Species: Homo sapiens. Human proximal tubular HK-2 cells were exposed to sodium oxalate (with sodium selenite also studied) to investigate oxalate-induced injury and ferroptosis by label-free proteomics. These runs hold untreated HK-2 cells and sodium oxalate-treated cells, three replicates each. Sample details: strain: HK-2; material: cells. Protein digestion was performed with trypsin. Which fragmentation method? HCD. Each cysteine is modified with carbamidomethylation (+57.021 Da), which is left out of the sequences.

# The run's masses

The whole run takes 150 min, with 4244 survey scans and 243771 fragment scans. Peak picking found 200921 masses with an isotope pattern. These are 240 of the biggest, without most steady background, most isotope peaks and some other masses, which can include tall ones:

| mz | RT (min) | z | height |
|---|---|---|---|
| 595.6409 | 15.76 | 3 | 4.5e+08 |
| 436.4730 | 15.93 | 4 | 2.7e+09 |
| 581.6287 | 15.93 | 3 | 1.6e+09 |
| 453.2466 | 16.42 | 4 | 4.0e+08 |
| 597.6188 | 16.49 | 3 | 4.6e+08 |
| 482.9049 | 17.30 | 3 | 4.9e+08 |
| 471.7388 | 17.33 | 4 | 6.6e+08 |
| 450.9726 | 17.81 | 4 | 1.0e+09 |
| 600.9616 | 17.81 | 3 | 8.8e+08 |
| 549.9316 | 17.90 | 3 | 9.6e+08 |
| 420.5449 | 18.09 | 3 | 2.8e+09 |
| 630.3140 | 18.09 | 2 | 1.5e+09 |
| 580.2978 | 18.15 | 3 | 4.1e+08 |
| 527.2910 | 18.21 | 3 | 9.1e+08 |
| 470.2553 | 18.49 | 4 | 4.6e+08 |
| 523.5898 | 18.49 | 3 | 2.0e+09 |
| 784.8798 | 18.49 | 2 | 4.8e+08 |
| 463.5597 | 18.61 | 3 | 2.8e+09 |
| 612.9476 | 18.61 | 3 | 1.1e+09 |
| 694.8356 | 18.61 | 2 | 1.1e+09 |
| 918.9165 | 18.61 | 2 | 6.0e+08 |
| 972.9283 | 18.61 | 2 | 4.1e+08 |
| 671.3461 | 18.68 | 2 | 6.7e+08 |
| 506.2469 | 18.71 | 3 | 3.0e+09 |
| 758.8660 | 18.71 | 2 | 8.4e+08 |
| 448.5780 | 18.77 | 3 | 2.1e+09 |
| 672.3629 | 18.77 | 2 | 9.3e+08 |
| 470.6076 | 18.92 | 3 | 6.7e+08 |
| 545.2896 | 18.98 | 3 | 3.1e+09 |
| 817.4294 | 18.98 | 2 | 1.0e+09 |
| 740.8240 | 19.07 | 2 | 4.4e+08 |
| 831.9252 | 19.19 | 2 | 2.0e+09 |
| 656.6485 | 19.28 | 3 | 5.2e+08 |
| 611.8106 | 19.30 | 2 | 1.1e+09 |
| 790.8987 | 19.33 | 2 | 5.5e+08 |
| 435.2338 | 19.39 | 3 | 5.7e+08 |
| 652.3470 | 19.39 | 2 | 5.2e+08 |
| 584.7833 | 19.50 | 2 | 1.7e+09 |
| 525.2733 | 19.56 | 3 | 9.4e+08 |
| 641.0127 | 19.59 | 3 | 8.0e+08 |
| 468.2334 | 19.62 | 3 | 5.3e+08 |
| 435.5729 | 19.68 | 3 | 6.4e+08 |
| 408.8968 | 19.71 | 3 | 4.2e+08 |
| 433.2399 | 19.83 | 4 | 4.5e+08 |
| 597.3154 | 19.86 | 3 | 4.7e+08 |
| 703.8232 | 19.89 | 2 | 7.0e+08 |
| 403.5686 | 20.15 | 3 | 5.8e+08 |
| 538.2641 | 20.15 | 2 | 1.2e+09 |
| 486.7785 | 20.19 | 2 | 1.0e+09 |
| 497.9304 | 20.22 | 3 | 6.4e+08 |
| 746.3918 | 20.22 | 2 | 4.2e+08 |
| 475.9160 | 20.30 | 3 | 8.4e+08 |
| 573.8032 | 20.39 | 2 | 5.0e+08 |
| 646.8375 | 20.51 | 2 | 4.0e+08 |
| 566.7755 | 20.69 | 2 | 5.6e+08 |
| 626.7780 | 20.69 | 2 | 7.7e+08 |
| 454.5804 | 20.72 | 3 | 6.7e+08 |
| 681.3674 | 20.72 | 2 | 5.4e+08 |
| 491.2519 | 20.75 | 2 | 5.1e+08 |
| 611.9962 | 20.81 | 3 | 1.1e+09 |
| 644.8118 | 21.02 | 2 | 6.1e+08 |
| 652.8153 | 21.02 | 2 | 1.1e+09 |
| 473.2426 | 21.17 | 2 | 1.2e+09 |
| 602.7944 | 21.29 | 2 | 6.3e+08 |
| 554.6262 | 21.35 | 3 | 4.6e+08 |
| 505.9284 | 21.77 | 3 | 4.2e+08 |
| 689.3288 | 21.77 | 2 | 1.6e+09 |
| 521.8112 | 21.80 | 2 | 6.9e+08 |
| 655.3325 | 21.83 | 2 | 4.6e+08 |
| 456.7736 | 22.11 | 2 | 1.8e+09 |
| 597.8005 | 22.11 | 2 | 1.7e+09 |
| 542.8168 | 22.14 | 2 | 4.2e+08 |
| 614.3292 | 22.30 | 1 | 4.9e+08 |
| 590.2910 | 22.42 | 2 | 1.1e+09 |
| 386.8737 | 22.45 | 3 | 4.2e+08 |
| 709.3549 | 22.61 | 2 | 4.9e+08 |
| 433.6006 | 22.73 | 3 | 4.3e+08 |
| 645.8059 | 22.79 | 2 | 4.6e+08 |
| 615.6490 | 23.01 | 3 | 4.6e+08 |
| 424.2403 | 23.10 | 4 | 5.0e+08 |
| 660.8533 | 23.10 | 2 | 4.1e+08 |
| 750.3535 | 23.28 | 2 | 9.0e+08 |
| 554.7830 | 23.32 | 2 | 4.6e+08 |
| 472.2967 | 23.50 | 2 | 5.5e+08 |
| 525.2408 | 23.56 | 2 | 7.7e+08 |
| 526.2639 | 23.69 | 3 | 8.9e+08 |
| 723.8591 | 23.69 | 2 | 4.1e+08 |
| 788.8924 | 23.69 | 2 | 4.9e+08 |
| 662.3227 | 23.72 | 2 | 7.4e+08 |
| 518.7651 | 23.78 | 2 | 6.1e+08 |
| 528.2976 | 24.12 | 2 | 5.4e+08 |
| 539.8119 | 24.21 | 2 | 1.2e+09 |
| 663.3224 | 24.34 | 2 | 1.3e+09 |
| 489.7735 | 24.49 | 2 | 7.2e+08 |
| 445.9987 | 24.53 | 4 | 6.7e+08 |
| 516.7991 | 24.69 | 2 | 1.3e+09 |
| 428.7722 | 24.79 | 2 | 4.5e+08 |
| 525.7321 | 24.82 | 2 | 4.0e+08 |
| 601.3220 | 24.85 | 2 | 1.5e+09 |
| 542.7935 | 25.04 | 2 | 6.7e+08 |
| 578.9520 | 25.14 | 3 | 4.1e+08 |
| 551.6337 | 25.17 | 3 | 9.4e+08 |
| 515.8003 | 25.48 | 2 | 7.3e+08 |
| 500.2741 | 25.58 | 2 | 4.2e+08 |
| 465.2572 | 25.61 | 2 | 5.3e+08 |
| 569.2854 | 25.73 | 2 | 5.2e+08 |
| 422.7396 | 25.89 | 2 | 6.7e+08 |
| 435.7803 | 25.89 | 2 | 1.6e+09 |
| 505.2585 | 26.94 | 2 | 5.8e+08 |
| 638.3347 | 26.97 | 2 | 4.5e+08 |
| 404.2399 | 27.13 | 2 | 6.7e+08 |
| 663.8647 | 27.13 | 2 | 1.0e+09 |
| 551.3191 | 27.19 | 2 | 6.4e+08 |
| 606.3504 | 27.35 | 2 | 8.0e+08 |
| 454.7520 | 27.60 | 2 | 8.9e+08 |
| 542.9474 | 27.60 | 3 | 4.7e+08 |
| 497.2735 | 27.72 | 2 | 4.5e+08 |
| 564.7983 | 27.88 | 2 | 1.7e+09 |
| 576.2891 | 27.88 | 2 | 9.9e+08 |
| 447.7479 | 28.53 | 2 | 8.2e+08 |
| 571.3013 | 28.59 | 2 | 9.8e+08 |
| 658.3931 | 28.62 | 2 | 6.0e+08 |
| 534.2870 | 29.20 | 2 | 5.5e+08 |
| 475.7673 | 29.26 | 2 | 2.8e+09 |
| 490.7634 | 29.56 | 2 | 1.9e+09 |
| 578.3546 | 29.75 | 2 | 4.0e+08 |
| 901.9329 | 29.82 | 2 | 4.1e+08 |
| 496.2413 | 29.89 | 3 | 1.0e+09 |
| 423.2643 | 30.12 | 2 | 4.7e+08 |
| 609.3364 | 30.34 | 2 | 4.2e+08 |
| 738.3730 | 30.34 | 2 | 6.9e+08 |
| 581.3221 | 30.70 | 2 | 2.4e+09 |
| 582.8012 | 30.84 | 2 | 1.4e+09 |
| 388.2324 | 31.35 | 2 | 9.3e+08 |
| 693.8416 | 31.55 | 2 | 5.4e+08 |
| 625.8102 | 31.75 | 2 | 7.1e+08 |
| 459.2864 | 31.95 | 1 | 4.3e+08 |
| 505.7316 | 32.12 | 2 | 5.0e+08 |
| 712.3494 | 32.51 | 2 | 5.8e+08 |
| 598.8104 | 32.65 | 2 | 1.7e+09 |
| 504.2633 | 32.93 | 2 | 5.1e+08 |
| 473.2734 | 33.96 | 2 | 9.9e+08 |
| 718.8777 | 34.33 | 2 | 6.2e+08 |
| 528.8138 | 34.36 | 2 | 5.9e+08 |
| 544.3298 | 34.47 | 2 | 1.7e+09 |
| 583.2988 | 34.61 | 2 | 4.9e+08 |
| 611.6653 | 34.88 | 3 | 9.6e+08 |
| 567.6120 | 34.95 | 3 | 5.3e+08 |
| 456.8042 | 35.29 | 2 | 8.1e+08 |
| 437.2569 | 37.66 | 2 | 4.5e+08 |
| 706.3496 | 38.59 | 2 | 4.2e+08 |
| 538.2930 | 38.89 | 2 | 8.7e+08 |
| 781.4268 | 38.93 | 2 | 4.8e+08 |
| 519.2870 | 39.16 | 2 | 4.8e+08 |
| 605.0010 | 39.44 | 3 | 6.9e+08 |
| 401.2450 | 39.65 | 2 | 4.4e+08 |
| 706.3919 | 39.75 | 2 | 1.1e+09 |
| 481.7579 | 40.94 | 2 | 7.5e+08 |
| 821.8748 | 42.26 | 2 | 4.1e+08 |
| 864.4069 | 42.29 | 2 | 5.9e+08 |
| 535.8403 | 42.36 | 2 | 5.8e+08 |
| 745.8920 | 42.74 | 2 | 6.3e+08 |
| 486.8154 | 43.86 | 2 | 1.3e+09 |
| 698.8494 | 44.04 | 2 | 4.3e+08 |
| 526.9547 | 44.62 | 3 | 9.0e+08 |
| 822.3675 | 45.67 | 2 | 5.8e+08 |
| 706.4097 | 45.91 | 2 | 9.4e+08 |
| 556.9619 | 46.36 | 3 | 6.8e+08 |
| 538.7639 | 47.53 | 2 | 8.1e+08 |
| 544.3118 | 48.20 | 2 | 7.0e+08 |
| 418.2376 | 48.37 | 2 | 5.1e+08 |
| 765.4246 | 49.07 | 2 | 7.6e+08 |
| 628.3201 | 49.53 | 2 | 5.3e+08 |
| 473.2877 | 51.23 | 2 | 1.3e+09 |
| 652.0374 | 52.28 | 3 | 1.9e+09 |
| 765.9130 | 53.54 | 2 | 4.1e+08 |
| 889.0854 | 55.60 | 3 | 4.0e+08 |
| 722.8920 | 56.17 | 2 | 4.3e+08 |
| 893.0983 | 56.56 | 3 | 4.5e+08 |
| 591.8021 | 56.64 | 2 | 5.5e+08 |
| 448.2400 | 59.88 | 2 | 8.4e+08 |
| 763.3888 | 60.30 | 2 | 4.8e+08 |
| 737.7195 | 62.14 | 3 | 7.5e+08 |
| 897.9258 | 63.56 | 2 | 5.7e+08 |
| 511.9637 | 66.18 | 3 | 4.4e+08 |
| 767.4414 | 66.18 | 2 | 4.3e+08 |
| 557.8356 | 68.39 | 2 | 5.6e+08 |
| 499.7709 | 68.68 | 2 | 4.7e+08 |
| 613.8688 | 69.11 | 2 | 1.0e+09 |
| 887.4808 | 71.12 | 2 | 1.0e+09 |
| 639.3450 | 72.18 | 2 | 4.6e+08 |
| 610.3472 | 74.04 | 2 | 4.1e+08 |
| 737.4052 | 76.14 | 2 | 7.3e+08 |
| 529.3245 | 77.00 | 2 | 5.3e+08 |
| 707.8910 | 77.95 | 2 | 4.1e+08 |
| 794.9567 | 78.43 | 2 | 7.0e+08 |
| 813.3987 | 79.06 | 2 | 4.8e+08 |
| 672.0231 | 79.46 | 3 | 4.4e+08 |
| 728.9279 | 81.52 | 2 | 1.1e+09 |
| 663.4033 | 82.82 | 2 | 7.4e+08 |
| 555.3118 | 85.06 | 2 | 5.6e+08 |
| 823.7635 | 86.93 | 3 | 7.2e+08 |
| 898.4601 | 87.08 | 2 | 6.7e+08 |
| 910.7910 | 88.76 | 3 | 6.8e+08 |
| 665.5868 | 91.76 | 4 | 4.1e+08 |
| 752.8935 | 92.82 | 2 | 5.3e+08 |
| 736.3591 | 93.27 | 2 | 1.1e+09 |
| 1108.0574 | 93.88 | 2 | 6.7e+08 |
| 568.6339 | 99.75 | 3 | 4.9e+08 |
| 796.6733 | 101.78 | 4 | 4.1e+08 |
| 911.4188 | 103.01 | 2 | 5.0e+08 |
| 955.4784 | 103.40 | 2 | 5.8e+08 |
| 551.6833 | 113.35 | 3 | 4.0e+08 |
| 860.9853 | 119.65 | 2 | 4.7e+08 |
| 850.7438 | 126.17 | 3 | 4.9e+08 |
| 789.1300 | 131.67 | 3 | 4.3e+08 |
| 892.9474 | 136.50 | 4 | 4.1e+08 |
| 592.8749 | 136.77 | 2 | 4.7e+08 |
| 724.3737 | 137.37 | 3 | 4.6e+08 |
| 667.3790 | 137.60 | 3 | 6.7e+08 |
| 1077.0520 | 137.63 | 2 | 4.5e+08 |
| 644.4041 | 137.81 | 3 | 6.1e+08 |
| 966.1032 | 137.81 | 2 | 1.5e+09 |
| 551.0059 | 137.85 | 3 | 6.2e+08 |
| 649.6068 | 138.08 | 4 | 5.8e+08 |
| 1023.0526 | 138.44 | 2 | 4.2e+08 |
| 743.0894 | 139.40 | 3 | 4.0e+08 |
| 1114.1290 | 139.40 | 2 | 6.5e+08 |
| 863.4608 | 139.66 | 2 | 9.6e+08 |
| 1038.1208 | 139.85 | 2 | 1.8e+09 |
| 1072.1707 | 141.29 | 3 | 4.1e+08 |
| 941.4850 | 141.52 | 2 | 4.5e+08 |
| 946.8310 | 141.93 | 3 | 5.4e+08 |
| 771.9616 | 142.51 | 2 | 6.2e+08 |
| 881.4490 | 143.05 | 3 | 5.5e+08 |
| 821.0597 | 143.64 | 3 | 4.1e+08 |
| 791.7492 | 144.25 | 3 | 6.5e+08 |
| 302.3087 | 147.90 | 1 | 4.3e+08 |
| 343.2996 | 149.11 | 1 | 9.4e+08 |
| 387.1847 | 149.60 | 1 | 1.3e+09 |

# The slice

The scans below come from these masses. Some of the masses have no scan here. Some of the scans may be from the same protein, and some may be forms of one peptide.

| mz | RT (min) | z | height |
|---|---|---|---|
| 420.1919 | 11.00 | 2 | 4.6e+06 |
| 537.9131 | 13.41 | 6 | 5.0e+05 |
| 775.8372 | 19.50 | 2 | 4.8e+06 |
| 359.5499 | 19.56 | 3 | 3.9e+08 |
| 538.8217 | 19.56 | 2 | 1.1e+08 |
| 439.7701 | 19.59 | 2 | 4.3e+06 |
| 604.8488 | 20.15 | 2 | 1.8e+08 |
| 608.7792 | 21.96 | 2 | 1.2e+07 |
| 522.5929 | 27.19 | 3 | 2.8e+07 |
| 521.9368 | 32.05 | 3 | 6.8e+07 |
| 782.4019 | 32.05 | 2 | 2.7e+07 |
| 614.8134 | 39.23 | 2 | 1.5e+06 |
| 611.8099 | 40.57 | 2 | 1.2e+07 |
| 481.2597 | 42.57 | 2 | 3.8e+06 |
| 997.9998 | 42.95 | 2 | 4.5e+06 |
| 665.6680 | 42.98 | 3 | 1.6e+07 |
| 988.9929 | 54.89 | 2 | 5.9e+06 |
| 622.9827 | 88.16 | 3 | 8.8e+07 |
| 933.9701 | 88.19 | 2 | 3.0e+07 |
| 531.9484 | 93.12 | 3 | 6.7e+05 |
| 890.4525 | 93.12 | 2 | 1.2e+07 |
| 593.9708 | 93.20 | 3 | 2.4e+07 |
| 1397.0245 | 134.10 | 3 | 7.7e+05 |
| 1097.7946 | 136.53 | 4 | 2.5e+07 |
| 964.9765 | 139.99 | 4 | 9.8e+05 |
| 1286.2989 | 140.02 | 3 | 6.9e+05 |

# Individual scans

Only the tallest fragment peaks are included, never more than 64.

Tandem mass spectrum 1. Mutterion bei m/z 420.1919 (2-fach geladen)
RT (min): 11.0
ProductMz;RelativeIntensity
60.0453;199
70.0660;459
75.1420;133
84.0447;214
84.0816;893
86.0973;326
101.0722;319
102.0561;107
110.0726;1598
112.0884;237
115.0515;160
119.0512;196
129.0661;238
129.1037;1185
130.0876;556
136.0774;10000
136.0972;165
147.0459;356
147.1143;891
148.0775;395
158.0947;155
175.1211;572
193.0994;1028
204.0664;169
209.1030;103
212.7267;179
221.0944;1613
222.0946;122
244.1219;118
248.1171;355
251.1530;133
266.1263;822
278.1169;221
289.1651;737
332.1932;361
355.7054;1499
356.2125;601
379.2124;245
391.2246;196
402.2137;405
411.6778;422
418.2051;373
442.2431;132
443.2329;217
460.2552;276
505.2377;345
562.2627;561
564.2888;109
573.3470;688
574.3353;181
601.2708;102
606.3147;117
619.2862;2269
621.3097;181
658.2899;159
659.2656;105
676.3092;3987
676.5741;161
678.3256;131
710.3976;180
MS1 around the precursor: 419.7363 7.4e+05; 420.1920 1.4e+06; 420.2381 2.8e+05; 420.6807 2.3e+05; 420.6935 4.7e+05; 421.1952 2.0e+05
Likeliest peptide: YGGGSEGGR, 0.99
Source protein: Heterogeneous nuclear ribonucleoprotein L (HNRNPL, P14866)
Interpreted peaks:
* 175.1211 = y1+
* 289.1651 = y3+
* 418.2051 = y4+
* 505.2377 = y5+
* 562.2627 = y6+
* 619.2862 = y7+
* 676.3092 = y8+
* 221.0944 = b2+
* 278.1169 = b3+
* 158.0947 = y1-NH3+
* 244.1219 = y5-H2O++
* 601.2708 = y7-H2O+
* 193.0994 = a2+
* 411.6778 = parent-NH3++
* 115.0515 = int GG
* 60.0453 = immonium S
* 84.0447 = immonium E-H2O
* 102.0561 = immonium E
* 112.0884 = immonium R-NH3
* 136.0774 = immonium Y

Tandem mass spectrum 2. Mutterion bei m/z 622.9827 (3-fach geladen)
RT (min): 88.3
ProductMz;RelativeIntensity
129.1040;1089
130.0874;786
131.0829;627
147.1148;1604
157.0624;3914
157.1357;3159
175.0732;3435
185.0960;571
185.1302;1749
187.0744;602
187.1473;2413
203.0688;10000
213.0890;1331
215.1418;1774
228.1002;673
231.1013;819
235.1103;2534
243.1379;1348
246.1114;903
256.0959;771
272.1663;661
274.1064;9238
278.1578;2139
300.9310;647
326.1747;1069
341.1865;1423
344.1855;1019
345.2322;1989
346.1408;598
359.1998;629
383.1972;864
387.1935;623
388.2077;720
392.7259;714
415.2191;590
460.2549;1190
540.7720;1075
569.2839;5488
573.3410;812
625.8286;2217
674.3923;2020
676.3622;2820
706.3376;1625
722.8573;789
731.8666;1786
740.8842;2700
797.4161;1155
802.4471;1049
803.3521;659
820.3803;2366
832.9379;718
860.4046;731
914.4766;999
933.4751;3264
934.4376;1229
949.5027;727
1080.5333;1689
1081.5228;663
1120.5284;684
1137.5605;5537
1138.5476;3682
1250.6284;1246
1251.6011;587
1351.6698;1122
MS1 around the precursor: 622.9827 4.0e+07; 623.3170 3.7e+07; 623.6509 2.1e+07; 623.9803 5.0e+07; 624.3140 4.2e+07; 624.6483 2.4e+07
Likeliest peptide: SDALETLGFLNHYQMK, 0.99
Source protein: Heterogeneous nuclear ribonucleoprotein L (HNRNPL, P14866)
Interpreted peaks:
* 147.1148 = y1+
* 278.1578 = y2+
* 569.2839 = y4+
* 706.3376 = y5+
* 820.3803 = y6+
* 933.4751 = y7+
* 1080.5333 = y8+
* 540.7720 = y8++
* 1137.5605 = y9+
* 1250.6284 = y10+
* 625.8286 = y10++
* 1351.6698 = y11+
* 676.3622 = y11++
* 740.8842 = y12++
* 797.4161 = y13++
* 832.9379 = y14++
* 203.0688 = b2+
* 274.1064 = b3+
* 387.1935 = b4+
* 934.4376 = b9+
* 129.1040 = y1-H2O+
* 130.0874 = y1-NH3+
* 388.2077 = y3-H2O+
* 803.3521 = y6-NH3+
* 1120.5284 = y9-NH3+
* 731.8666 = y12-H2O++
* 256.0959 = b3-H2O+
* 722.8573 = b13-NH3++
* 175.0732 = a2+
* 246.1114 = a3+
* 157.1357 = int AL-CO
* 185.1302 = int AL
* 187.0744 = int DA
* 187.1473 = int TL-CO
* 213.0890 = int ET-H2O
* 215.1418 = int TL
* 231.1013 = int ET
* 243.1379 = int LE
* 326.1747 = int LET-H2O
* 344.1855 = int LET

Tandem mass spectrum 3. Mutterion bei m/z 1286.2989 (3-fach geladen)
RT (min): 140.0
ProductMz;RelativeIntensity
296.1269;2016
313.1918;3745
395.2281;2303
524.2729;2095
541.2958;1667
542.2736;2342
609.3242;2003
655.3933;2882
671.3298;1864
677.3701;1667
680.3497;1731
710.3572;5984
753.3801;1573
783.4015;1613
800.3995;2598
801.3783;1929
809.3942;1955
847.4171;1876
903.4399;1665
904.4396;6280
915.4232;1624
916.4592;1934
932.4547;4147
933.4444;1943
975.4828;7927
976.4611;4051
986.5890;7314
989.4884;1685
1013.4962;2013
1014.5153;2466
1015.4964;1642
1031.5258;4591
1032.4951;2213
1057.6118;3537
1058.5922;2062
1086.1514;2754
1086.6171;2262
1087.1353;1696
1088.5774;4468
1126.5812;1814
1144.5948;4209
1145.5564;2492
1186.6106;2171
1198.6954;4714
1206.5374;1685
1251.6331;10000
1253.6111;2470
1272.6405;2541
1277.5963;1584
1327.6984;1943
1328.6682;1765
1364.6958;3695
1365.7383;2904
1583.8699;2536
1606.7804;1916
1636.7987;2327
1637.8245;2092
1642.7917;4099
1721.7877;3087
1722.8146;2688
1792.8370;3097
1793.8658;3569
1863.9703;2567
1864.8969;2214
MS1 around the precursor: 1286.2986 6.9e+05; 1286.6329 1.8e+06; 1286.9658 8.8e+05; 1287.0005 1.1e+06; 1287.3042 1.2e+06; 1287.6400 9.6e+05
Likeliest peptide: QALVEFEDVLGACNAVNYAADNQIYIAGHPAFVNY, 0.90
Source protein: Heterogeneous nuclear ribonucleoprotein L (HNRNPL, P14866)
Interpreted peaks:
* 296.1269 = y2+
* 542.2736 = y4+
* 710.3572 = y6+
* 847.4171 = y7+
* 904.4396 = y8+
* 975.4828 = y9+
* 1088.5774 = y10+
* 1251.6331 = y11+
* 1364.6958 = y12+
* 1606.7804 = y14+
* 1792.8370 = y16+
* 932.4547 = y17++
* 1864.8969 = y34++
* 313.1918 = b3+
* 541.2958 = b5+
* 1031.5258 = b9+
* 1144.5948 = b10+
* 1272.6405 = b12+
* 395.2281 = b4-NH3+
* 524.2729 = b5-NH3+
* 671.3298 = b6-NH3+
* 800.3995 = b7-NH3+
* 915.4232 = b8-NH3+
* 1013.4962 = b9-H2O+
* 1126.5812 = b10-H2O+
* 1722.8146 = b32-H2O++

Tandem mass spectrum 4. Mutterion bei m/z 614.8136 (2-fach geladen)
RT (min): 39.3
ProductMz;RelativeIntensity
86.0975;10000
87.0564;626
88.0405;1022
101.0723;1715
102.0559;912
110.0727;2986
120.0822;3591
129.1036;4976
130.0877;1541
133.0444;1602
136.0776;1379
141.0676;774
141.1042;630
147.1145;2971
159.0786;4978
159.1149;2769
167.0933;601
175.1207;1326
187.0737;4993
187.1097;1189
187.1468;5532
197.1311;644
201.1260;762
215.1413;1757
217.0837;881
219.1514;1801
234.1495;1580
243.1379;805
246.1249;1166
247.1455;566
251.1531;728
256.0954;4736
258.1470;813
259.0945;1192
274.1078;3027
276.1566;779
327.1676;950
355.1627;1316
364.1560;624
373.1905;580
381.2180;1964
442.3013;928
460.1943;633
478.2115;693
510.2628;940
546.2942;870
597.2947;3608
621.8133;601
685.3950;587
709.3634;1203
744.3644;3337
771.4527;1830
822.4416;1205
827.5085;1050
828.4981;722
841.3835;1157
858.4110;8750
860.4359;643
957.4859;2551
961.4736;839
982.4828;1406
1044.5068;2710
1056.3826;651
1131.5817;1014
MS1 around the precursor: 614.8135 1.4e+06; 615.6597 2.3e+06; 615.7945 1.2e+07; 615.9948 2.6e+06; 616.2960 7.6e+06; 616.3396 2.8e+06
Likeliest peptide: VFCLYGNVEK, 0.95
Source protein: Heterogeneous nuclear ribonucleoprotein L (HNRNPL, P14866)
Interpreted peaks:
* 147.1145 = y1+
* 276.1566 = y2+
* 546.2942 = y5+
* 709.3634 = y6+
* 822.4416 = y7+
* 982.4828 = y8+
* 247.1455 = b2+
* 129.1036 = y1-H2O+
* 130.0877 = y1-NH3+
* 258.1470 = y2-H2O+
* 219.1514 = a2+
* 86.0975 = immonium L/I
* 87.0564 = immonium N
* 102.0559 = immonium E
* 120.0822 = immonium F
* 133.0444 = immonium C(cam)
* 136.0776 = immonium Y

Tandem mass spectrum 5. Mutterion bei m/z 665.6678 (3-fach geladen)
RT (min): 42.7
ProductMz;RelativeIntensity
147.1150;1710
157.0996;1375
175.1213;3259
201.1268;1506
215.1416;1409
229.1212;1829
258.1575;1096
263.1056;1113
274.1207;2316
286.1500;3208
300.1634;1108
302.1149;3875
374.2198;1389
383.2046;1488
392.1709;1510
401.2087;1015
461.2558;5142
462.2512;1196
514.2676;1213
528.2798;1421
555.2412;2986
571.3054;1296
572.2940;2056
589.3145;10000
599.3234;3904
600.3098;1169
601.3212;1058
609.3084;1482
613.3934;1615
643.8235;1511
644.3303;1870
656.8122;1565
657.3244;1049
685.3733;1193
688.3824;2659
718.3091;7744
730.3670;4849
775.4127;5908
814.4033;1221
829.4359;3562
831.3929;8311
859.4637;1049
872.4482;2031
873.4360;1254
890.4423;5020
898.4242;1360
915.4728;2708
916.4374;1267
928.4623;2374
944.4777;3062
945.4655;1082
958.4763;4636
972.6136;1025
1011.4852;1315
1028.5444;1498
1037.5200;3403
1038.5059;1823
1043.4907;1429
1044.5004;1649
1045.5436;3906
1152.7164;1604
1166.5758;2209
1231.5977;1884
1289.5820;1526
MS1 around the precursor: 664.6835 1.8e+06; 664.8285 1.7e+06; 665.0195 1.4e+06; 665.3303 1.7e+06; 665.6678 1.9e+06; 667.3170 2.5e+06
Likeliest peptide: KN[+0.9840]GVQAMVEFDSVQSAQR, 0.98
Source protein: Heterogeneous nuclear ribonucleoprotein L (HNRNPL, P14866)
Interpreted peaks:
* 175.1213 = y1+
* 374.2198 = y3+
* 461.2558 = y4+
* 589.3145 = y5+
* 688.3824 = y6+
* 775.4127 = y7+
* 890.4423 = y8+
* 1037.5200 = y9+
* 1166.5758 = y10+
* 528.2798 = b5+
* 599.3234 = b6+
* 300.1634 = b6++
* 730.3670 = b7+
* 829.4359 = b8+
* 958.4763 = b9+
* 286.1500 = y2-NH3+
* 571.3054 = y5-H2O+
* 572.2940 = y5-NH3+
* 872.4482 = y8-H2O+
* 383.2046 = b4-NH3+
* 1289.5820 = b12-H2O+
* 157.0996 = int GV
* 201.1268 = int VE-CO
* 229.1212 = int VE
* 263.1056 = int FD

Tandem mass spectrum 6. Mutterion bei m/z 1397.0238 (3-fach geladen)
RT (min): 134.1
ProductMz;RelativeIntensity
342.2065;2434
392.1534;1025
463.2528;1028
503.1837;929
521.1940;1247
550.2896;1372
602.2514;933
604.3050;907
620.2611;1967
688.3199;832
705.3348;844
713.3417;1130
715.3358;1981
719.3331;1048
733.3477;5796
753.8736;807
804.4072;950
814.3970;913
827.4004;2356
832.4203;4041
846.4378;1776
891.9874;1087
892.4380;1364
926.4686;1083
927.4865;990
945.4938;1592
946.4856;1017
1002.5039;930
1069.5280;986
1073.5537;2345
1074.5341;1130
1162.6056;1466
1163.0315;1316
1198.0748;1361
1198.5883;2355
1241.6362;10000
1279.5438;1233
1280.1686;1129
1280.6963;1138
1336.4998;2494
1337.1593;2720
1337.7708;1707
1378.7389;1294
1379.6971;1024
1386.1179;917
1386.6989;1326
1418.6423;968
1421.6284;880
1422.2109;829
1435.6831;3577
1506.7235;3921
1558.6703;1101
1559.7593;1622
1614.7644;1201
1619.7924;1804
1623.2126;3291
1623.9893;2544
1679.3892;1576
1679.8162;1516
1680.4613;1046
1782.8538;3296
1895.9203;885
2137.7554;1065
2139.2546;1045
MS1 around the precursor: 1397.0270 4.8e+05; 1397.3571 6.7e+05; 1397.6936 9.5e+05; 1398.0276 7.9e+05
Likeliest peptide: LVEFEDVLGACNAVNYAADNQIYIAGHPAFVNYSTSQK, 0.99
Source protein: Heterogeneous nuclear ribonucleoprotein L (HNRNPL, P14866)
Interpreted peaks:
* 463.2528 = y4+
* 550.2896 = y5+
* 713.3417 = y6+
* 827.4004 = y7+
* 926.4686 = y8+
* 1241.6362 = y11+
* 1435.6831 = y13+
* 1506.7235 = y14+
* 753.8736 = y14++
* 1619.7924 = y15+
* 1782.8538 = y16+
* 1069.5280 = y19++
* 1198.0748 = y22++
* 342.2065 = b3+
* 733.3477 = b6+
* 832.4203 = b7+
* 945.4938 = b8+
* 1002.5039 = b9+
* 1073.5537 = b10+
* 1418.6423 = b13+
* 715.3358 = b6-H2O+
* 814.3970 = b7-H2O+
* 927.4865 = b8-H2O+
* 1614.7644 = b15-NH3+

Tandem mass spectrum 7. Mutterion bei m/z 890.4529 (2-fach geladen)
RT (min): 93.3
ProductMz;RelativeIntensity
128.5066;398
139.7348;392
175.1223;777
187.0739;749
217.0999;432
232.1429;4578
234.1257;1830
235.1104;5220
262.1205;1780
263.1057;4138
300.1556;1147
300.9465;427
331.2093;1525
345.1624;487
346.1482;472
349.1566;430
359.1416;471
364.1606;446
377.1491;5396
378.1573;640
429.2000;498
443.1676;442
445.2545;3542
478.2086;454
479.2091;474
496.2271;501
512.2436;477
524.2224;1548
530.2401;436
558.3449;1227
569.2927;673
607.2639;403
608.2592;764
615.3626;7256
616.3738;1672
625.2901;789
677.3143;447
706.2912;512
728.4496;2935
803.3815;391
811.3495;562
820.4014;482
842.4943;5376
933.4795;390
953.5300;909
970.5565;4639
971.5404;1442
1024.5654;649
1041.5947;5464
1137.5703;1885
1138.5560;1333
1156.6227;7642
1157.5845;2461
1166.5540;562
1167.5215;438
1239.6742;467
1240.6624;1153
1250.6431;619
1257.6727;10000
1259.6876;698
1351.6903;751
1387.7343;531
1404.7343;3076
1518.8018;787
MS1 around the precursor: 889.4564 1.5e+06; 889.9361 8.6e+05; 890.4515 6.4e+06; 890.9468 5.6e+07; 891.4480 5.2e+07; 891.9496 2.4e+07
Likeliest peptide: DALETLGFLNHYQMK, 0.45
Source protein: Heterogeneous nuclear ribonucleoprotein L (HNRNPL, P14866), if the peptide is right
Interpreted peaks:
* 933.4795 = y7+
* 1137.5703 = y9+
* 569.2927 = y9++
* 1250.6431 = y10+
* 1351.6903 = y11+
* 187.0739 = b2+
* 300.1556 = b3+
* 429.2000 = b4+
* 530.2401 = b5+
* 512.2436 = b5-H2O+

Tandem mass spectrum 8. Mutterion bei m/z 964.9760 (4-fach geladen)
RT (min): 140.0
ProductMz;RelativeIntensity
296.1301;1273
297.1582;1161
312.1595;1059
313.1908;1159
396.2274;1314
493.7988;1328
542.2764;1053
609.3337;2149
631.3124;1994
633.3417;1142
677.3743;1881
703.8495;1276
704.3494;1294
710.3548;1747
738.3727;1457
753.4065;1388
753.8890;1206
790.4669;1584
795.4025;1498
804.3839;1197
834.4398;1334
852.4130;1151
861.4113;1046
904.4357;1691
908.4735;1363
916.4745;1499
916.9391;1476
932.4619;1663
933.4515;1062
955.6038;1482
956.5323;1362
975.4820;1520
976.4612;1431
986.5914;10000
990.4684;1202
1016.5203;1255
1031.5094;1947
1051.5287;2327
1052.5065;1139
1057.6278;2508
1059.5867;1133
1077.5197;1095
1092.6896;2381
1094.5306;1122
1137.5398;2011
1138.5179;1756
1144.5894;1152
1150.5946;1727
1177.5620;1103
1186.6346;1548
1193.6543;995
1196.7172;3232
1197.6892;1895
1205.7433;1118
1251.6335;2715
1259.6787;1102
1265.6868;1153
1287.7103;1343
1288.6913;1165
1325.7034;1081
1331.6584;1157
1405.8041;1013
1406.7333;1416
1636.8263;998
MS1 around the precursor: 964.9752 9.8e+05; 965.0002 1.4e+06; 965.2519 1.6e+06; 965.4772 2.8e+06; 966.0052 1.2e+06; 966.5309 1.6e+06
Same neutral mass as scan 3, at another charge and at about the same time. Recurring here: scan 3's b9+, b10+, y2+, y6+, y8+, y9+, y11+ and y17++.
Likeliest peptide: QALVEFEDVLGACNAVNYAADNQIYIAGHPAFVNY, 0.90
Source protein: Heterogeneous nuclear ribonucleoprotein L (HNRNPL, P14866)
Interpreted peaks:
* 296.1301 = y2+
* 710.3548 = y6+
* 904.4357 = y8+
* 975.4820 = y9+
* 1251.6335 = y11+
* 861.4113 = y15++
* 932.4619 = y17++
* 313.1908 = b3+
* 1031.5094 = b9+
* 1144.5894 = b10+
* 738.3727 = y13-NH3++
* 795.4025 = y14-NH3++
* 852.4130 = y15-H2O++

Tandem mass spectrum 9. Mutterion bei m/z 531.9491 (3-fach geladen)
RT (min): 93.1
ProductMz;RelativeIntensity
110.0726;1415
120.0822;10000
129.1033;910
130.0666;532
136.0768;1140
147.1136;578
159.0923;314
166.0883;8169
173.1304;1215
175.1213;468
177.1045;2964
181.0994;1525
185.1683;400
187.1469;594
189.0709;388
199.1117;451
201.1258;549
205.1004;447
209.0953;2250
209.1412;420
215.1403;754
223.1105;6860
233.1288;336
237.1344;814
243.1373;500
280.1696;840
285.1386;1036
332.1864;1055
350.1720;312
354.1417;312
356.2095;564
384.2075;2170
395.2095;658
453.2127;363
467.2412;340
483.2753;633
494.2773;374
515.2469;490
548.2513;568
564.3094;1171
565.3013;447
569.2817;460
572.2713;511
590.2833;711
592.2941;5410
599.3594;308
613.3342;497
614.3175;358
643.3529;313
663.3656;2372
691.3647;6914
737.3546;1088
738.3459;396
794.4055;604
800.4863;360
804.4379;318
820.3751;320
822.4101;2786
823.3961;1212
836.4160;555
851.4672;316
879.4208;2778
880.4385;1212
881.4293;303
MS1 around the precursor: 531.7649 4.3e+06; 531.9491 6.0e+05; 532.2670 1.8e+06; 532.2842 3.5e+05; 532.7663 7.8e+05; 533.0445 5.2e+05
Likeliest peptide: LETLGFLNHYQMK, 0.25
Source protein: Heterogeneous nuclear ribonucleoprotein L (HNRNPL, P14866), if the peptide is right
Interpreted peaks:
* 147.1136 = y1+
* 569.2817 = y4+
* 285.1386 = y4++
* 820.3751 = y6+
* 467.2412 = y7++
* 243.1373 = b2+
* 129.1033 = y1-H2O+
* 643.3529 = b6-H2O+
* 215.1403 = a2+
* 110.0726 = immonium H
* 120.0822 = immonium F
* 136.0768 = immonium Y

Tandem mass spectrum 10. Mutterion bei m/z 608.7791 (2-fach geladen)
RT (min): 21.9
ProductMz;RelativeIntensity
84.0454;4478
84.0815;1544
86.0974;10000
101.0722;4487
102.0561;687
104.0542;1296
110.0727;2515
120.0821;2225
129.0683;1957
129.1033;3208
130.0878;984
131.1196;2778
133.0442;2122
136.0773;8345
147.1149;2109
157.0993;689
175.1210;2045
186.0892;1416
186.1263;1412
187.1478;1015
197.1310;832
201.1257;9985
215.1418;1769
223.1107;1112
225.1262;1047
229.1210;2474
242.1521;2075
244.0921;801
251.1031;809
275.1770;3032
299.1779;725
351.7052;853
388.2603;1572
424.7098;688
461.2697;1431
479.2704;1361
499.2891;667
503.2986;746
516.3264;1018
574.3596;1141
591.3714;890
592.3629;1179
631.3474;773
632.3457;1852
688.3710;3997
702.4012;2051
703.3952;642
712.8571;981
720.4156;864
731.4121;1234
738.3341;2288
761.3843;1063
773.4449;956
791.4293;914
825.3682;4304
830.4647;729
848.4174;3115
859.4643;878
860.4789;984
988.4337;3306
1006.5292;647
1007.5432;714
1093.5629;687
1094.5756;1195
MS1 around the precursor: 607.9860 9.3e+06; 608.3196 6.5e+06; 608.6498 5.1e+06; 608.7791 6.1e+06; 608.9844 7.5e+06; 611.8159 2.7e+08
Likeliest peptide: DIYSGCCTLK, 0.80
Source protein: Heterogeneous nuclear ribonucleoprotein L (HNRNPL, P14866), if the peptide is right
Interpreted peaks:
* 147.1149 = y1+
* 738.3341 = y6+
* 825.3682 = y7+
* 988.4337 = y8+
* 229.1210 = b2+
* 129.1033 = y1-H2O+
* 130.0878 = y1-NH3+
* 201.1257 = a2+
* 84.0815 = immonium K-NH3
* 86.0974 = immonium L/I
* 133.0442 = immonium C(cam)
* 136.0773 = immonium Y

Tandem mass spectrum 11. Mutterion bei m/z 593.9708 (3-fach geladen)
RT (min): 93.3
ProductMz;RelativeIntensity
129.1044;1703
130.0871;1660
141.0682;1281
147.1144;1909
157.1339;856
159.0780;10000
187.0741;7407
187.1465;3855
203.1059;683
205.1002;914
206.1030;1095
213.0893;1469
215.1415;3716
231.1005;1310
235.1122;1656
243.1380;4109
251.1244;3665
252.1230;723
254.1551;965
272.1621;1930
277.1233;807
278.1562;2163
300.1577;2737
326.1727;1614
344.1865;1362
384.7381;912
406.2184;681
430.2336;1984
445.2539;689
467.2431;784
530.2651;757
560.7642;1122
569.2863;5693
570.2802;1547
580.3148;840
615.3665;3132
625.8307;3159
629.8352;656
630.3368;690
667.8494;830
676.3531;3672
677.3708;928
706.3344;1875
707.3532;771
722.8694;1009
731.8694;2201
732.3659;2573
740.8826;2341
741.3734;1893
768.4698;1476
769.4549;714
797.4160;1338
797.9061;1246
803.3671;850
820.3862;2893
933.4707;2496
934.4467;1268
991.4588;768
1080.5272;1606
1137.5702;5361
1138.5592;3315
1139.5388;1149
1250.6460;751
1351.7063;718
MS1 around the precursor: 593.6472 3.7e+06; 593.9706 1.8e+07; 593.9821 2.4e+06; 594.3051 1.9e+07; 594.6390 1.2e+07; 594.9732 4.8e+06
Against scan 2, this peptide measures about 87.04 Da lighter. Recurring here: that scan's y7+, y8+, y9+, y10+, y10++, y11++, y12++ and y13++. Moved by the same mass: scan 2's b3+ to 187.0741 (b2+ here), b4+ to 300.1577 (b3+ here).
Likeliest peptide: DALETLGFLNHYQMK, 0.99
Source protein: Heterogeneous nuclear ribonucleoprotein L (HNRNPL, P14866)
Interpreted peaks:
* 147.1144 = y1+
* 278.1562 = y2+
* 406.2184 = y3+
* 569.2863 = y4+
* 706.3344 = y5+
* 820.3862 = y6+
* 933.4707 = y7+
* 467.2431 = y7++
* 1080.5272 = y8+
* 1137.5702 = y9+
* 1250.6460 = y10+
* 625.8307 = y10++
* 1351.7063 = y11+
* 676.3531 = y11++
* 740.8826 = y12++
* 797.4160 = y13++
* 187.0741 = b2+
* 300.1577 = b3+
* 129.1044 = y1-H2O+
* 130.0871 = y1-NH3+
* 803.3671 = y6-NH3+
* 560.7642 = y9-NH3++
* 667.8494 = y11-NH3++
* 731.8694 = y12-H2O++
* 732.3659 = y12-NH3++
* 159.0780 = a2+
* 272.1621 = a3+
* 187.1465 = int TL-CO
* 203.1059 = int ET-CO
* 205.1002 = int GF
* 213.0893 = int ET-H2O
* 215.1415 = int TL
* 231.1005 = int ET
* 243.1380 = int LE
* 326.1727 = int LET-H2O
* 344.1865 = int LET

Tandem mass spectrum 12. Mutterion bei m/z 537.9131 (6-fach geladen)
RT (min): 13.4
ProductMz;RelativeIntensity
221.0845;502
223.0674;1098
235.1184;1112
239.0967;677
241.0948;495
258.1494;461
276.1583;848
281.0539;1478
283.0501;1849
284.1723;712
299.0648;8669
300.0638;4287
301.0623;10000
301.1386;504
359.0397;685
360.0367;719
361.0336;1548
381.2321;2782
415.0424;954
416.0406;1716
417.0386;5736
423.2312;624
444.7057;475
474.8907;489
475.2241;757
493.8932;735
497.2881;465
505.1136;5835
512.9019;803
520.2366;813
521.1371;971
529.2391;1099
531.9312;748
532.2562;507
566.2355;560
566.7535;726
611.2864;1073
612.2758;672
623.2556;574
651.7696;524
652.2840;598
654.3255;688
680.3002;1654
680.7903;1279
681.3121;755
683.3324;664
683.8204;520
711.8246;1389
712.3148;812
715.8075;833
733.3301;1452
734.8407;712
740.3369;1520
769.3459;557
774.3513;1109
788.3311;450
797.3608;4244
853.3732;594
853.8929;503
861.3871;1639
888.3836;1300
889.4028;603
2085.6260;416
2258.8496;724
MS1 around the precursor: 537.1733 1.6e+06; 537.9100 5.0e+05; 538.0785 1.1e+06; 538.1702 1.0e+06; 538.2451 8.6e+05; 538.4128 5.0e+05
Likeliest peptide: LKTDNAGDQHGGGGGGGGGAGAAGGGGGGENYDDPHK, 0.90
Source protein: Heterogeneous nuclear ribonucleoprotein L (HNRNPL, P14866)
Interpreted peaks:
* 284.1723 = y2+
* 381.2321 = y3+
* 611.2864 = y5+
* 774.3513 = y6+
* 888.3836 = y7+
* 444.7057 = y7++
* 566.2355 = y10++
* 623.2556 = y12++
* 651.7696 = y13++
* 715.8075 = y15++
* 711.8246 = b16++
* 474.8907 = b16+++
* 740.3369 = b17++
* 493.8932 = b17+++
* 512.9019 = b18+++
* 797.3608 = b19++
* 861.3871 = b21++
* 683.3324 = b7-NH3+
* 532.2562 = b10-NH3++
* 475.2241 = b16+++ M+1

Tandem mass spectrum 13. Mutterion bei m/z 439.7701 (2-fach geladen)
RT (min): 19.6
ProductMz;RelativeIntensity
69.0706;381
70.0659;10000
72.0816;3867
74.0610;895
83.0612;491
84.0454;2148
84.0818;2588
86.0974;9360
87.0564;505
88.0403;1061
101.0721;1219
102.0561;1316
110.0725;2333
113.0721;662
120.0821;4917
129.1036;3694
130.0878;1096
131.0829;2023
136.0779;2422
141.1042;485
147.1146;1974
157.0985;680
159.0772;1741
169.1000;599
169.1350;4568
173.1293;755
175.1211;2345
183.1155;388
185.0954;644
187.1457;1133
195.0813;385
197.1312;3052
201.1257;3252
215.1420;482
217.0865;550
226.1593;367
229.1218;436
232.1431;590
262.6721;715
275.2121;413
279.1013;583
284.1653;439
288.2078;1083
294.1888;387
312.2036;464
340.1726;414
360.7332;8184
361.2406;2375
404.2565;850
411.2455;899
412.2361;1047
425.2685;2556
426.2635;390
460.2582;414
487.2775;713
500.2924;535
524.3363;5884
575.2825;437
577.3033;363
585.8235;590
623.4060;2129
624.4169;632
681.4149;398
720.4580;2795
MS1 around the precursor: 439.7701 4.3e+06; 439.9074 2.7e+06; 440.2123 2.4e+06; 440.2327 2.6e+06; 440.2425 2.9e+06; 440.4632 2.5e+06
Likeliest peptide: ASPVVHIR, 0.99
Source protein: Heterogeneous nuclear ribonucleoprotein L (HNRNPL, P14866)
Interpreted peaks:
* 175.1211 = y1+
* 288.2078 = y2+
* 425.2685 = y3+
* 524.3363 = y4+
* 262.6721 = y4++
* 623.4060 = y5+
* 312.2036 = y5++
* 720.4580 = y6+
* 360.7332 = y6++
* 159.0772 = b2+
* 131.0829 = a2+
* 157.0985 = int SP-CO
* 169.1350 = int PV-CO
* 185.0954 = int SP
* 197.1312 = int PV
* 284.1653 = int SPV
* 70.0659 = immonium P
* 72.0816 = immonium V
* 86.0974 = immonium L/I
* 110.0725 = immonium H

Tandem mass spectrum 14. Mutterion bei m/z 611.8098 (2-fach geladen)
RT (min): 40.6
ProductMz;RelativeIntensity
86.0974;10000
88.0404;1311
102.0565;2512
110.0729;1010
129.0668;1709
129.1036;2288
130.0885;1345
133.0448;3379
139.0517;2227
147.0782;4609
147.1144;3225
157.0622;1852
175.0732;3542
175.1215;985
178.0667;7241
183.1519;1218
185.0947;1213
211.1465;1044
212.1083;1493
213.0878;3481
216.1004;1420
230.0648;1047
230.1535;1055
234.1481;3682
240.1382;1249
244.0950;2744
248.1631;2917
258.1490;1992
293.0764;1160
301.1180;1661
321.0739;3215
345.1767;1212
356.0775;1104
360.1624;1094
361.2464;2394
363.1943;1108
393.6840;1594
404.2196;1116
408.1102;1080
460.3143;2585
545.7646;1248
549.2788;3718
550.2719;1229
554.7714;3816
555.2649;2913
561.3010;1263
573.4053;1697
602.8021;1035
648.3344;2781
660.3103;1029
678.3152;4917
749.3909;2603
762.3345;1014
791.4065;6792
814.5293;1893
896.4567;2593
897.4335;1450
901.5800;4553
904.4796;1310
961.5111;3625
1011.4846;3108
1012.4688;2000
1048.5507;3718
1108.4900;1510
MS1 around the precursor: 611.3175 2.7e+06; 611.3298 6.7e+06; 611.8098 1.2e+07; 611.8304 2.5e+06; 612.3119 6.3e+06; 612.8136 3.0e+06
Likeliest peptide: SSSGLLEWESK, 0.99
Source protein: Heterogeneous nuclear ribonucleoprotein L (HNRNPL, P14866)
Interpreted peaks:
* 147.1144 = y1+
* 234.1481 = y2+
* 363.1943 = y3+
* 549.2788 = y4+
* 678.3152 = y5+
* 791.4065 = y6+
* 904.4796 = y7+
* 961.5111 = y8+
* 1048.5507 = y9+
* 175.0732 = b2+
* 129.1036 = y1-H2O+
* 130.0885 = y1-NH3+
* 345.1767 = y3-H2O+
* 660.3103 = y5-H2O+
* 157.0622 = b2-H2O+
* 244.0950 = b3-H2O+
* 301.1180 = b4-H2O+
* 147.0782 = a2+
* 602.8021 = parent-H2O++
* 240.1382 = int SGL-H2O
* 258.1490 = int SGL
* 86.0974 = immonium L/I
* 102.0565 = immonium E
Probable second peptide in the scan: CCSGAIIVLTK (2+, m/z 611.33): y2+ 248.1631, b2+ 321.0739, y3+ 361.2464, y5+ 573.4053, b7+ 762.3345, y9+ 901.5800

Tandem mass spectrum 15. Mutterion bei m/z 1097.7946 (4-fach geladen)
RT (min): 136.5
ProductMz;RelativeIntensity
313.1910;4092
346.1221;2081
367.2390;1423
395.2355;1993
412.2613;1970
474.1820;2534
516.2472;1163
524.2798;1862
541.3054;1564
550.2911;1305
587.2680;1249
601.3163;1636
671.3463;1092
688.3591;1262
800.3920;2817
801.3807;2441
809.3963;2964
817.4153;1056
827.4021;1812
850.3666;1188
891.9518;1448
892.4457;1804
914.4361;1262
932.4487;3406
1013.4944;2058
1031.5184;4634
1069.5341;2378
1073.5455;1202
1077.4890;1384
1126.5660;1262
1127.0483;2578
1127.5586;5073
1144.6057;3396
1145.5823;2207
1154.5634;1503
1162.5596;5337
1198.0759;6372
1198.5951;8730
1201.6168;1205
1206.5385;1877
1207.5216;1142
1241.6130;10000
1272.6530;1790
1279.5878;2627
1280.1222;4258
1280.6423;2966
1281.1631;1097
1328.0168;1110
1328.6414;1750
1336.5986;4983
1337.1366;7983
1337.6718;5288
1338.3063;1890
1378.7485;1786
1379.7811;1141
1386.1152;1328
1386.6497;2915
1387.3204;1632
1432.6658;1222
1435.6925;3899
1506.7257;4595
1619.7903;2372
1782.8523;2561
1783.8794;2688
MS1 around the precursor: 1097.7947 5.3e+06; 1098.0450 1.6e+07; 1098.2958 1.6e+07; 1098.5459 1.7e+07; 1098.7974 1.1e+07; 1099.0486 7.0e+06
Against scan 6, this peptide measures about 199.10 Da heavier. Shared peaks include scan 6's y7+, y11+, y13+, y14+, y15+, y16+, y19++ and y22++. Moved by the same mass: that scan's b3+ to 541.3054 (b5+ here), b6+ to 932.4487 (b8+ here), b7+ to 1031.5184 (b9+ here), b8+ to 1144.6057 (b10+ here), b9+ to 1201.6168 (b11+ here).
Likeliest peptide: QALVEFEDVLGACNAVNYAADNQIYIAGHPAFVNYSTSQK, 0.99
Source protein: Heterogeneous nuclear ribonucleoprotein L (HNRNPL, P14866)
Interpreted peaks:
* 550.2911 = y5+
* 827.4021 = y7+
* 1073.5455 = y9+
* 1241.6130 = y11+
* 1435.6925 = y13+
* 1506.7257 = y14+
* 1619.7903 = y15+
* 1782.8523 = y16+
* 891.9518 = y16++
* 1069.5341 = y19++
* 1127.0483 = y20++
* 1162.5596 = y21++
* 1198.0759 = y22++
* 313.1910 = b3+
* 412.2613 = b4+
* 541.3054 = b5+
* 688.3591 = b6+
* 817.4153 = b7+
* 932.4487 = b8+
* 1031.5184 = b9+
* 1144.6057 = b10+
* 1201.6168 = b11+
* 1272.6530 = b12+
* 1432.6658 = b13+
* 809.3963 = y7-H2O+
* 395.2355 = b4-NH3+
* 524.2798 = b5-NH3+
* 671.3463 = b6-NH3+
* 800.3920 = b7-NH3+
* 914.4361 = b8-H2O+
* 1013.4944 = b9-H2O+
* 1126.5660 = b10-H2O+
* 1127.5586 = b10-NH3+
* 346.1221 = int ACN
* 892.4457 = y16++ M+1

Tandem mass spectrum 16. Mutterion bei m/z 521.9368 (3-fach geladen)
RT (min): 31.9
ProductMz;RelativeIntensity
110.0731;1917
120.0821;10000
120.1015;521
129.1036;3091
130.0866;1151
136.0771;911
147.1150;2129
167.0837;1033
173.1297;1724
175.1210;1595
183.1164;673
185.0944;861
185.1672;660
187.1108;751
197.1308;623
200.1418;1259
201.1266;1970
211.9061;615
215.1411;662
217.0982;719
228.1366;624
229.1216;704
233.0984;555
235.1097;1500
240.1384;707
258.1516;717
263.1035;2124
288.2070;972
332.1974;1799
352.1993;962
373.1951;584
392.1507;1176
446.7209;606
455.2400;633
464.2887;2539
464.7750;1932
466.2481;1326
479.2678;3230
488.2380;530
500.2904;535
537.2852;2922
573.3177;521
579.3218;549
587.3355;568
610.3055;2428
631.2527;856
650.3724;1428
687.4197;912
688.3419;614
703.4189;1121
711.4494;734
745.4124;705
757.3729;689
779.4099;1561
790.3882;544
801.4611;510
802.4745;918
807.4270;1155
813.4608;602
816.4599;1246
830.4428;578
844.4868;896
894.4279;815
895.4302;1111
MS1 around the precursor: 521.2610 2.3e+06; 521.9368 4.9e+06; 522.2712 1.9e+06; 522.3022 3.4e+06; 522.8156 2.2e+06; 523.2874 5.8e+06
Likeliest peptide: ITHLNNNFMFGQK, 0.99
Source protein: Heterogeneous nuclear ribonucleoprotein L (HNRNPL, P14866)
Interpreted peaks:
* 147.1150 = y1+
* 332.1974 = y3+
* 479.2678 = y4+
* 240.1384 = y4++
* 610.3055 = y5+
* 757.3729 = y6+
* 215.1411 = b2+
* 352.1993 = b3+
* 579.3218 = b5+
* 807.4270 = b7+
* 129.1036 = y1-H2O+
* 130.0866 = y1-NH3+
* 258.1516 = y2-NH3+
* 197.1308 = b2-H2O+
* 790.3882 = b7-NH3+
* 466.2481 = int THLN
* 110.0731 = immonium H
* 120.0821 = immonium F

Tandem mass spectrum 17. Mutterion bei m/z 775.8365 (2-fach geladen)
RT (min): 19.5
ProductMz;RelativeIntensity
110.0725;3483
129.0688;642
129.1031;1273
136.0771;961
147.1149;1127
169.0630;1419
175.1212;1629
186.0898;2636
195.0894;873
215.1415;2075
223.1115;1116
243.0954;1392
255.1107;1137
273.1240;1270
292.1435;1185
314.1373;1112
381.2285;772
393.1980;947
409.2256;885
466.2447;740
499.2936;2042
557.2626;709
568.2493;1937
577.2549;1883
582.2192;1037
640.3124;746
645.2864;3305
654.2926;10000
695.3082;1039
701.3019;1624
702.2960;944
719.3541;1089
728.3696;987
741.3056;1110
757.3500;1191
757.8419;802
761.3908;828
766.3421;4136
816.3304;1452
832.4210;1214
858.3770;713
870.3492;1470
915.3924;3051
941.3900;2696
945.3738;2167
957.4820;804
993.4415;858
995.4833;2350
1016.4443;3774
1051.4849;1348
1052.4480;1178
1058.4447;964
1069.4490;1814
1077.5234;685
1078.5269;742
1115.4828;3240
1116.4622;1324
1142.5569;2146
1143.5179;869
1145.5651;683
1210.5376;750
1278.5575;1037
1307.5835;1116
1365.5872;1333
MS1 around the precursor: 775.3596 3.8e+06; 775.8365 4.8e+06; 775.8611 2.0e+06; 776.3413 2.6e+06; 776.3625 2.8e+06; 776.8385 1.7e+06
Likeliest peptide: GQSYGLEDGSCSYK, 0.99
Source protein: Heterogeneous nuclear ribonucleoprotein L (HNRNPL, P14866)
Interpreted peaks:
* 147.1149 = y1+
* 701.3019 = y6+
* 816.3304 = y7+
* 945.3738 = y8+
* 1115.4828 = y10+
* 1278.5575 = y11+
* 1365.5872 = y12+
* 186.0898 = b2+
* 273.1240 = b3+
* 129.1031 = y1-H2O+
* 169.0630 = b2-NH3+
* 255.1107 = b3-H2O+
* 136.0771 = immonium Y

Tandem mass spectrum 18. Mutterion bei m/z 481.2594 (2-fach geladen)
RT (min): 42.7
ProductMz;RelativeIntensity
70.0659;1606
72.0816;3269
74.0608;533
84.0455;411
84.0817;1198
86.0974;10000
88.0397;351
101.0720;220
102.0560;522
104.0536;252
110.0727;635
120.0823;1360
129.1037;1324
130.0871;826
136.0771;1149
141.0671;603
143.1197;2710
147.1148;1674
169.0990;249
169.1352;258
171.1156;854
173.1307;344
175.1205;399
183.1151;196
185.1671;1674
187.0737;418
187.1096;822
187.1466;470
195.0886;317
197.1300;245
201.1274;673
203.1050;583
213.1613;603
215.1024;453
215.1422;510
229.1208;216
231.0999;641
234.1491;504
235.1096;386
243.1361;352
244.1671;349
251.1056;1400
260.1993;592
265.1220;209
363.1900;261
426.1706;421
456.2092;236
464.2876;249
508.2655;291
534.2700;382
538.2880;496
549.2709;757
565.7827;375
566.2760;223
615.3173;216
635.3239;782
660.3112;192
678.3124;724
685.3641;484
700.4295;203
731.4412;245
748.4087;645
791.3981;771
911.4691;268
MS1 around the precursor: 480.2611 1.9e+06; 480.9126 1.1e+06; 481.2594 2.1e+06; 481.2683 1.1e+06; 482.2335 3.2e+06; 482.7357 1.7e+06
Compared with scan 14, this peptide measures about 261.10 Da lighter. The peaks in common include scan 14's y1+, y2+, y3+, y4+, y5+ and y6+.
Likeliest peptide: GLLEWESK, 0.99
Source protein: Heterogeneous nuclear ribonucleoprotein L (HNRNPL, P14866)
Interpreted peaks:
* 147.1148 = y1+
* 234.1491 = y2+
* 363.1900 = y3+
* 549.2709 = y4+
* 678.3124 = y5+
* 791.3981 = y6+
* 171.1156 = b2+
* 129.1037 = y1-H2O+
* 130.0871 = y1-NH3+
* 660.3112 = y5-H2O+
* 143.1197 = a2+
* 84.0455 = immonium E-H2O
* 84.0817 = immonium K-NH3
* 86.0974 = immonium L/I
* 102.0560 = immonium E

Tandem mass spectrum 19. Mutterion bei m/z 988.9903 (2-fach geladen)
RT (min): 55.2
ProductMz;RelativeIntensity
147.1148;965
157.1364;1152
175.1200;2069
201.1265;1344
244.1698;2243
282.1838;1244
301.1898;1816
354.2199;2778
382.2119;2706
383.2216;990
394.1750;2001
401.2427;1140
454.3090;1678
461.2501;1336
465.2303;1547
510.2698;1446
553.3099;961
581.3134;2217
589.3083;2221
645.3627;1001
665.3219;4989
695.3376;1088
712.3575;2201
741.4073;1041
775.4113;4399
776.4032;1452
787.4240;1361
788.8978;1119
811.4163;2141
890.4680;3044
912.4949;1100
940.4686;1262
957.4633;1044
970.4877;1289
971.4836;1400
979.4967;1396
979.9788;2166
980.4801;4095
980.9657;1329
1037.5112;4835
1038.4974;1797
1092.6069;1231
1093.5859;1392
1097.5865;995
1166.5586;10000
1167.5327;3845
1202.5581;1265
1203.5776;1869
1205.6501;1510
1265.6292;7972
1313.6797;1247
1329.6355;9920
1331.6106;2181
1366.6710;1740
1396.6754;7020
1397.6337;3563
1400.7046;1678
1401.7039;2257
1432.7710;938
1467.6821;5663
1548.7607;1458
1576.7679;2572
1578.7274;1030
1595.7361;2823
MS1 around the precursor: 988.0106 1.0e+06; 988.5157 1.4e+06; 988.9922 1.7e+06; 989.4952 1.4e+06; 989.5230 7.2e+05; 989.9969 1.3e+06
Compared with scan 5, the neutral mass is about 18.02 Da lighter. The peaks in common include that scan's y1+, y4+, y5+, y7+, y9+ and y10+. Moved by the same mass: that scan's b5+ to 510.2698, b6+ to 581.3134, b7+ to 712.3575, b8+ to 811.4163, b9+ to 940.4686.
Likeliest peptide: KN[-17.0265]GVQAMVEFDSVQSAQR, 0.70
Source protein: Heterogeneous nuclear ribonucleoprotein L (HNRNPL, P14866), if the peptide is right
Interpreted peaks:
* 175.1200 = y1+
* 461.2501 = y4+
* 589.3083 = y5+
* 775.4113 = y7+
* 1037.5112 = y9+
* 1166.5586 = y10+
* 1265.6292 = y11+
* 1396.6754 = y12+
* 1467.6821 = y13+
* 1595.7361 = y14+
* 382.2119 = b4+
* 510.2698 = b5+
* 581.3134 = b6+
* 712.3575 = b7+
* 811.4163 = b8+
* 940.4686 = b9+
* 1202.5581 = b11+
* 1578.7274 = y14-NH3+
* 553.3099 = a6+
* 979.9788 = parent-H2O++
* 980.4801 = parent-NH3++

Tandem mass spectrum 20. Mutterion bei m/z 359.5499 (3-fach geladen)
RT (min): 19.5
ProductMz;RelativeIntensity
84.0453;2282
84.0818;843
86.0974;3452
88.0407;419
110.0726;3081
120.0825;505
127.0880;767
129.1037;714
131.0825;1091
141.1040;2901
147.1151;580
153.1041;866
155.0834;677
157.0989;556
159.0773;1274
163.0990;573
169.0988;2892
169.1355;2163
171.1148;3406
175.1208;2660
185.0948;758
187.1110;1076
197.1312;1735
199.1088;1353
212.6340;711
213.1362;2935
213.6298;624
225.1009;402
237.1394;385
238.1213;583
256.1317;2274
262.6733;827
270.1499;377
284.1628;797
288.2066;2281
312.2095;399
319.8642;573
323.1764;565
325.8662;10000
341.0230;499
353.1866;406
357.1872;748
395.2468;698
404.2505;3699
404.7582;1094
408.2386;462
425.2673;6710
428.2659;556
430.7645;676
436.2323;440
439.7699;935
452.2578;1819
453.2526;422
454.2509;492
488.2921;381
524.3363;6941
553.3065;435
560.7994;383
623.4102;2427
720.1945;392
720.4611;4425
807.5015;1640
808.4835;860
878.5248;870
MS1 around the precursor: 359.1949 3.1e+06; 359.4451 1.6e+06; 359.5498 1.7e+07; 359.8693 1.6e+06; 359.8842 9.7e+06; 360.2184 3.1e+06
Compared with scan 13, this peptide measures about 198.10 Da heavier. The two peak together, so the shorter may have broken off the longer in the ion source. Shared peaks include scan 13's y1+, y2+, y3+, y4+, y4++, y5+, y5++ and y6+. Shifted by that mass: that scan's b2+ to 357.1872 (b4+ here).
Likeliest peptide: TPASPVVHIR, 0.99
Source protein: Heterogeneous nuclear ribonucleoprotein L (HNRNPL, P14866)
Interpreted peaks:
* 175.1208 = y1+
* 288.2066 = y2+
* 425.2673 = y3+
* 213.1362 = y3++
* 524.3363 = y4+
* 262.6733 = y4++
* 623.4102 = y5+
* 312.2095 = y5++
* 720.4611 = y6+
* 807.5015 = y7+
* 404.2505 = y7++
* 878.5248 = y8+
* 439.7699 = y8++
* 488.2921 = y9++
* 325.8662 = y9+++
* 199.1088 = b2+
* 270.1499 = b3+
* 357.1872 = b4+
* 553.3065 = b6+
* 408.2386 = y3-NH3+
* 395.2468 = y7-H2O++
* 430.7645 = y8-H2O++
* 436.2323 = b5-H2O+
* 171.1148 = a2+
* 131.0825 = int AS-CO
* 141.1040 = int PA-CO
* 157.0989 = int SP-CO
* 159.0773 = int AS
* 169.0988 = int PA
* 169.1355 = int PV-CO
* 185.0948 = int SP
* 197.1312 = int PV
* 237.1394 = int VH
* 238.1213 = int PAS-H2O
* 256.1317 = int PAS
* 284.1628 = int SPV
* 353.1866 = int PASP
* 452.2578 = int PASPV
* 86.0974 = immonium L/I
* 110.0726 = immonium H

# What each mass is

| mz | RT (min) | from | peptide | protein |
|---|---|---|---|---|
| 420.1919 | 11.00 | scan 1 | YGGGSEGGR | HNRNPL |
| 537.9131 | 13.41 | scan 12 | LKTDNAGDQHGGGGGGGGGAGAAGGGGGGENYDDPHK | HNRNPL |
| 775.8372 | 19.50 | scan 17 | GQSYGLEDGSCSYK | HNRNPL |
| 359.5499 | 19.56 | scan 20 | TPASPVVHIR | HNRNPL |
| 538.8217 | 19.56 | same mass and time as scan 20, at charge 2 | TPASPVVHIR | HNRNPL |
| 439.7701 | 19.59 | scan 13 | ASPVVHIR | HNRNPL |
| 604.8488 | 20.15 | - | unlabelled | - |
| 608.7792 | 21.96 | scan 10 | DIYSGCCTLK (uncertain) | HNRNPL, if the peptide is right |
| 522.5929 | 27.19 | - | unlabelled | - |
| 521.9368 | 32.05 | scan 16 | ITHLNNNFMFGQK | HNRNPL |
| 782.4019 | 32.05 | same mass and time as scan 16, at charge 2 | ITHLNNNFMFGQK | HNRNPL |
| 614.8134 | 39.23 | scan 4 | VFCLYGNVEK | HNRNPL |
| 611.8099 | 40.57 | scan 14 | SSSGLLEWESK | HNRNPL |
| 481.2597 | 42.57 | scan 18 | GLLEWESK | HNRNPL |
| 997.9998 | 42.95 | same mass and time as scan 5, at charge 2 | KN[+0.9840]GVQAMVEFDSVQSAQR | HNRNPL |
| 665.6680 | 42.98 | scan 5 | KN[+0.9840]GVQAMVEFDSVQSAQR | HNRNPL |
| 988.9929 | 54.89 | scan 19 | KN[-17.0265]GVQAMVEFDSVQSAQR (uncertain) | HNRNPL, if the peptide is right |
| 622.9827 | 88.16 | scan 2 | SDALETLGFLNHYQMK | HNRNPL |
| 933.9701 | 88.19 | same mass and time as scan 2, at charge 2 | SDALETLGFLNHYQMK | HNRNPL |
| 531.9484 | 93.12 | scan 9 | LETLGFLNHYQMK (only a guess) | HNRNPL, if the peptide is right |
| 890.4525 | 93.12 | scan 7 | DALETLGFLNHYQMK (only a guess) | HNRNPL, if the peptide is right |
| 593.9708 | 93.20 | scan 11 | DALETLGFLNHYQMK | HNRNPL |
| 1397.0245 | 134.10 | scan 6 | LVEFEDVLGACNAVNYAADNQIYIAGHPAFVNYSTSQK | HNRNPL |
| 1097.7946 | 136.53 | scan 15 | QALVEFEDVLGACNAVNYAADNQIYIAGHPAFVNYSTSQK | HNRNPL |
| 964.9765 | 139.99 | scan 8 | QALVEFEDVLGACNAVNYAADNQIYIAGHPAFVNY | HNRNPL |
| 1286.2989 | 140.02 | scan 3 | QALVEFEDVLGACNAVNYAADNQIYIAGHPAFVNY | HNRNPL |

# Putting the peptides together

- Scans 1, 2, 3, 4, 5, 6, 8, 11, 12, 13, 14, 15, 16, 17, 18 and 20: 15 peptides of Heterogeneous nuclear ribonucleoprotein L (HNRNPL, P14866). These scans cover residues 48-56, 61-107, 139-178, 229-246, 402-411, 436-448, 462-475 and 542-568 of its 589 residues. Scans 7, 9, 10 and 19 may belong here too.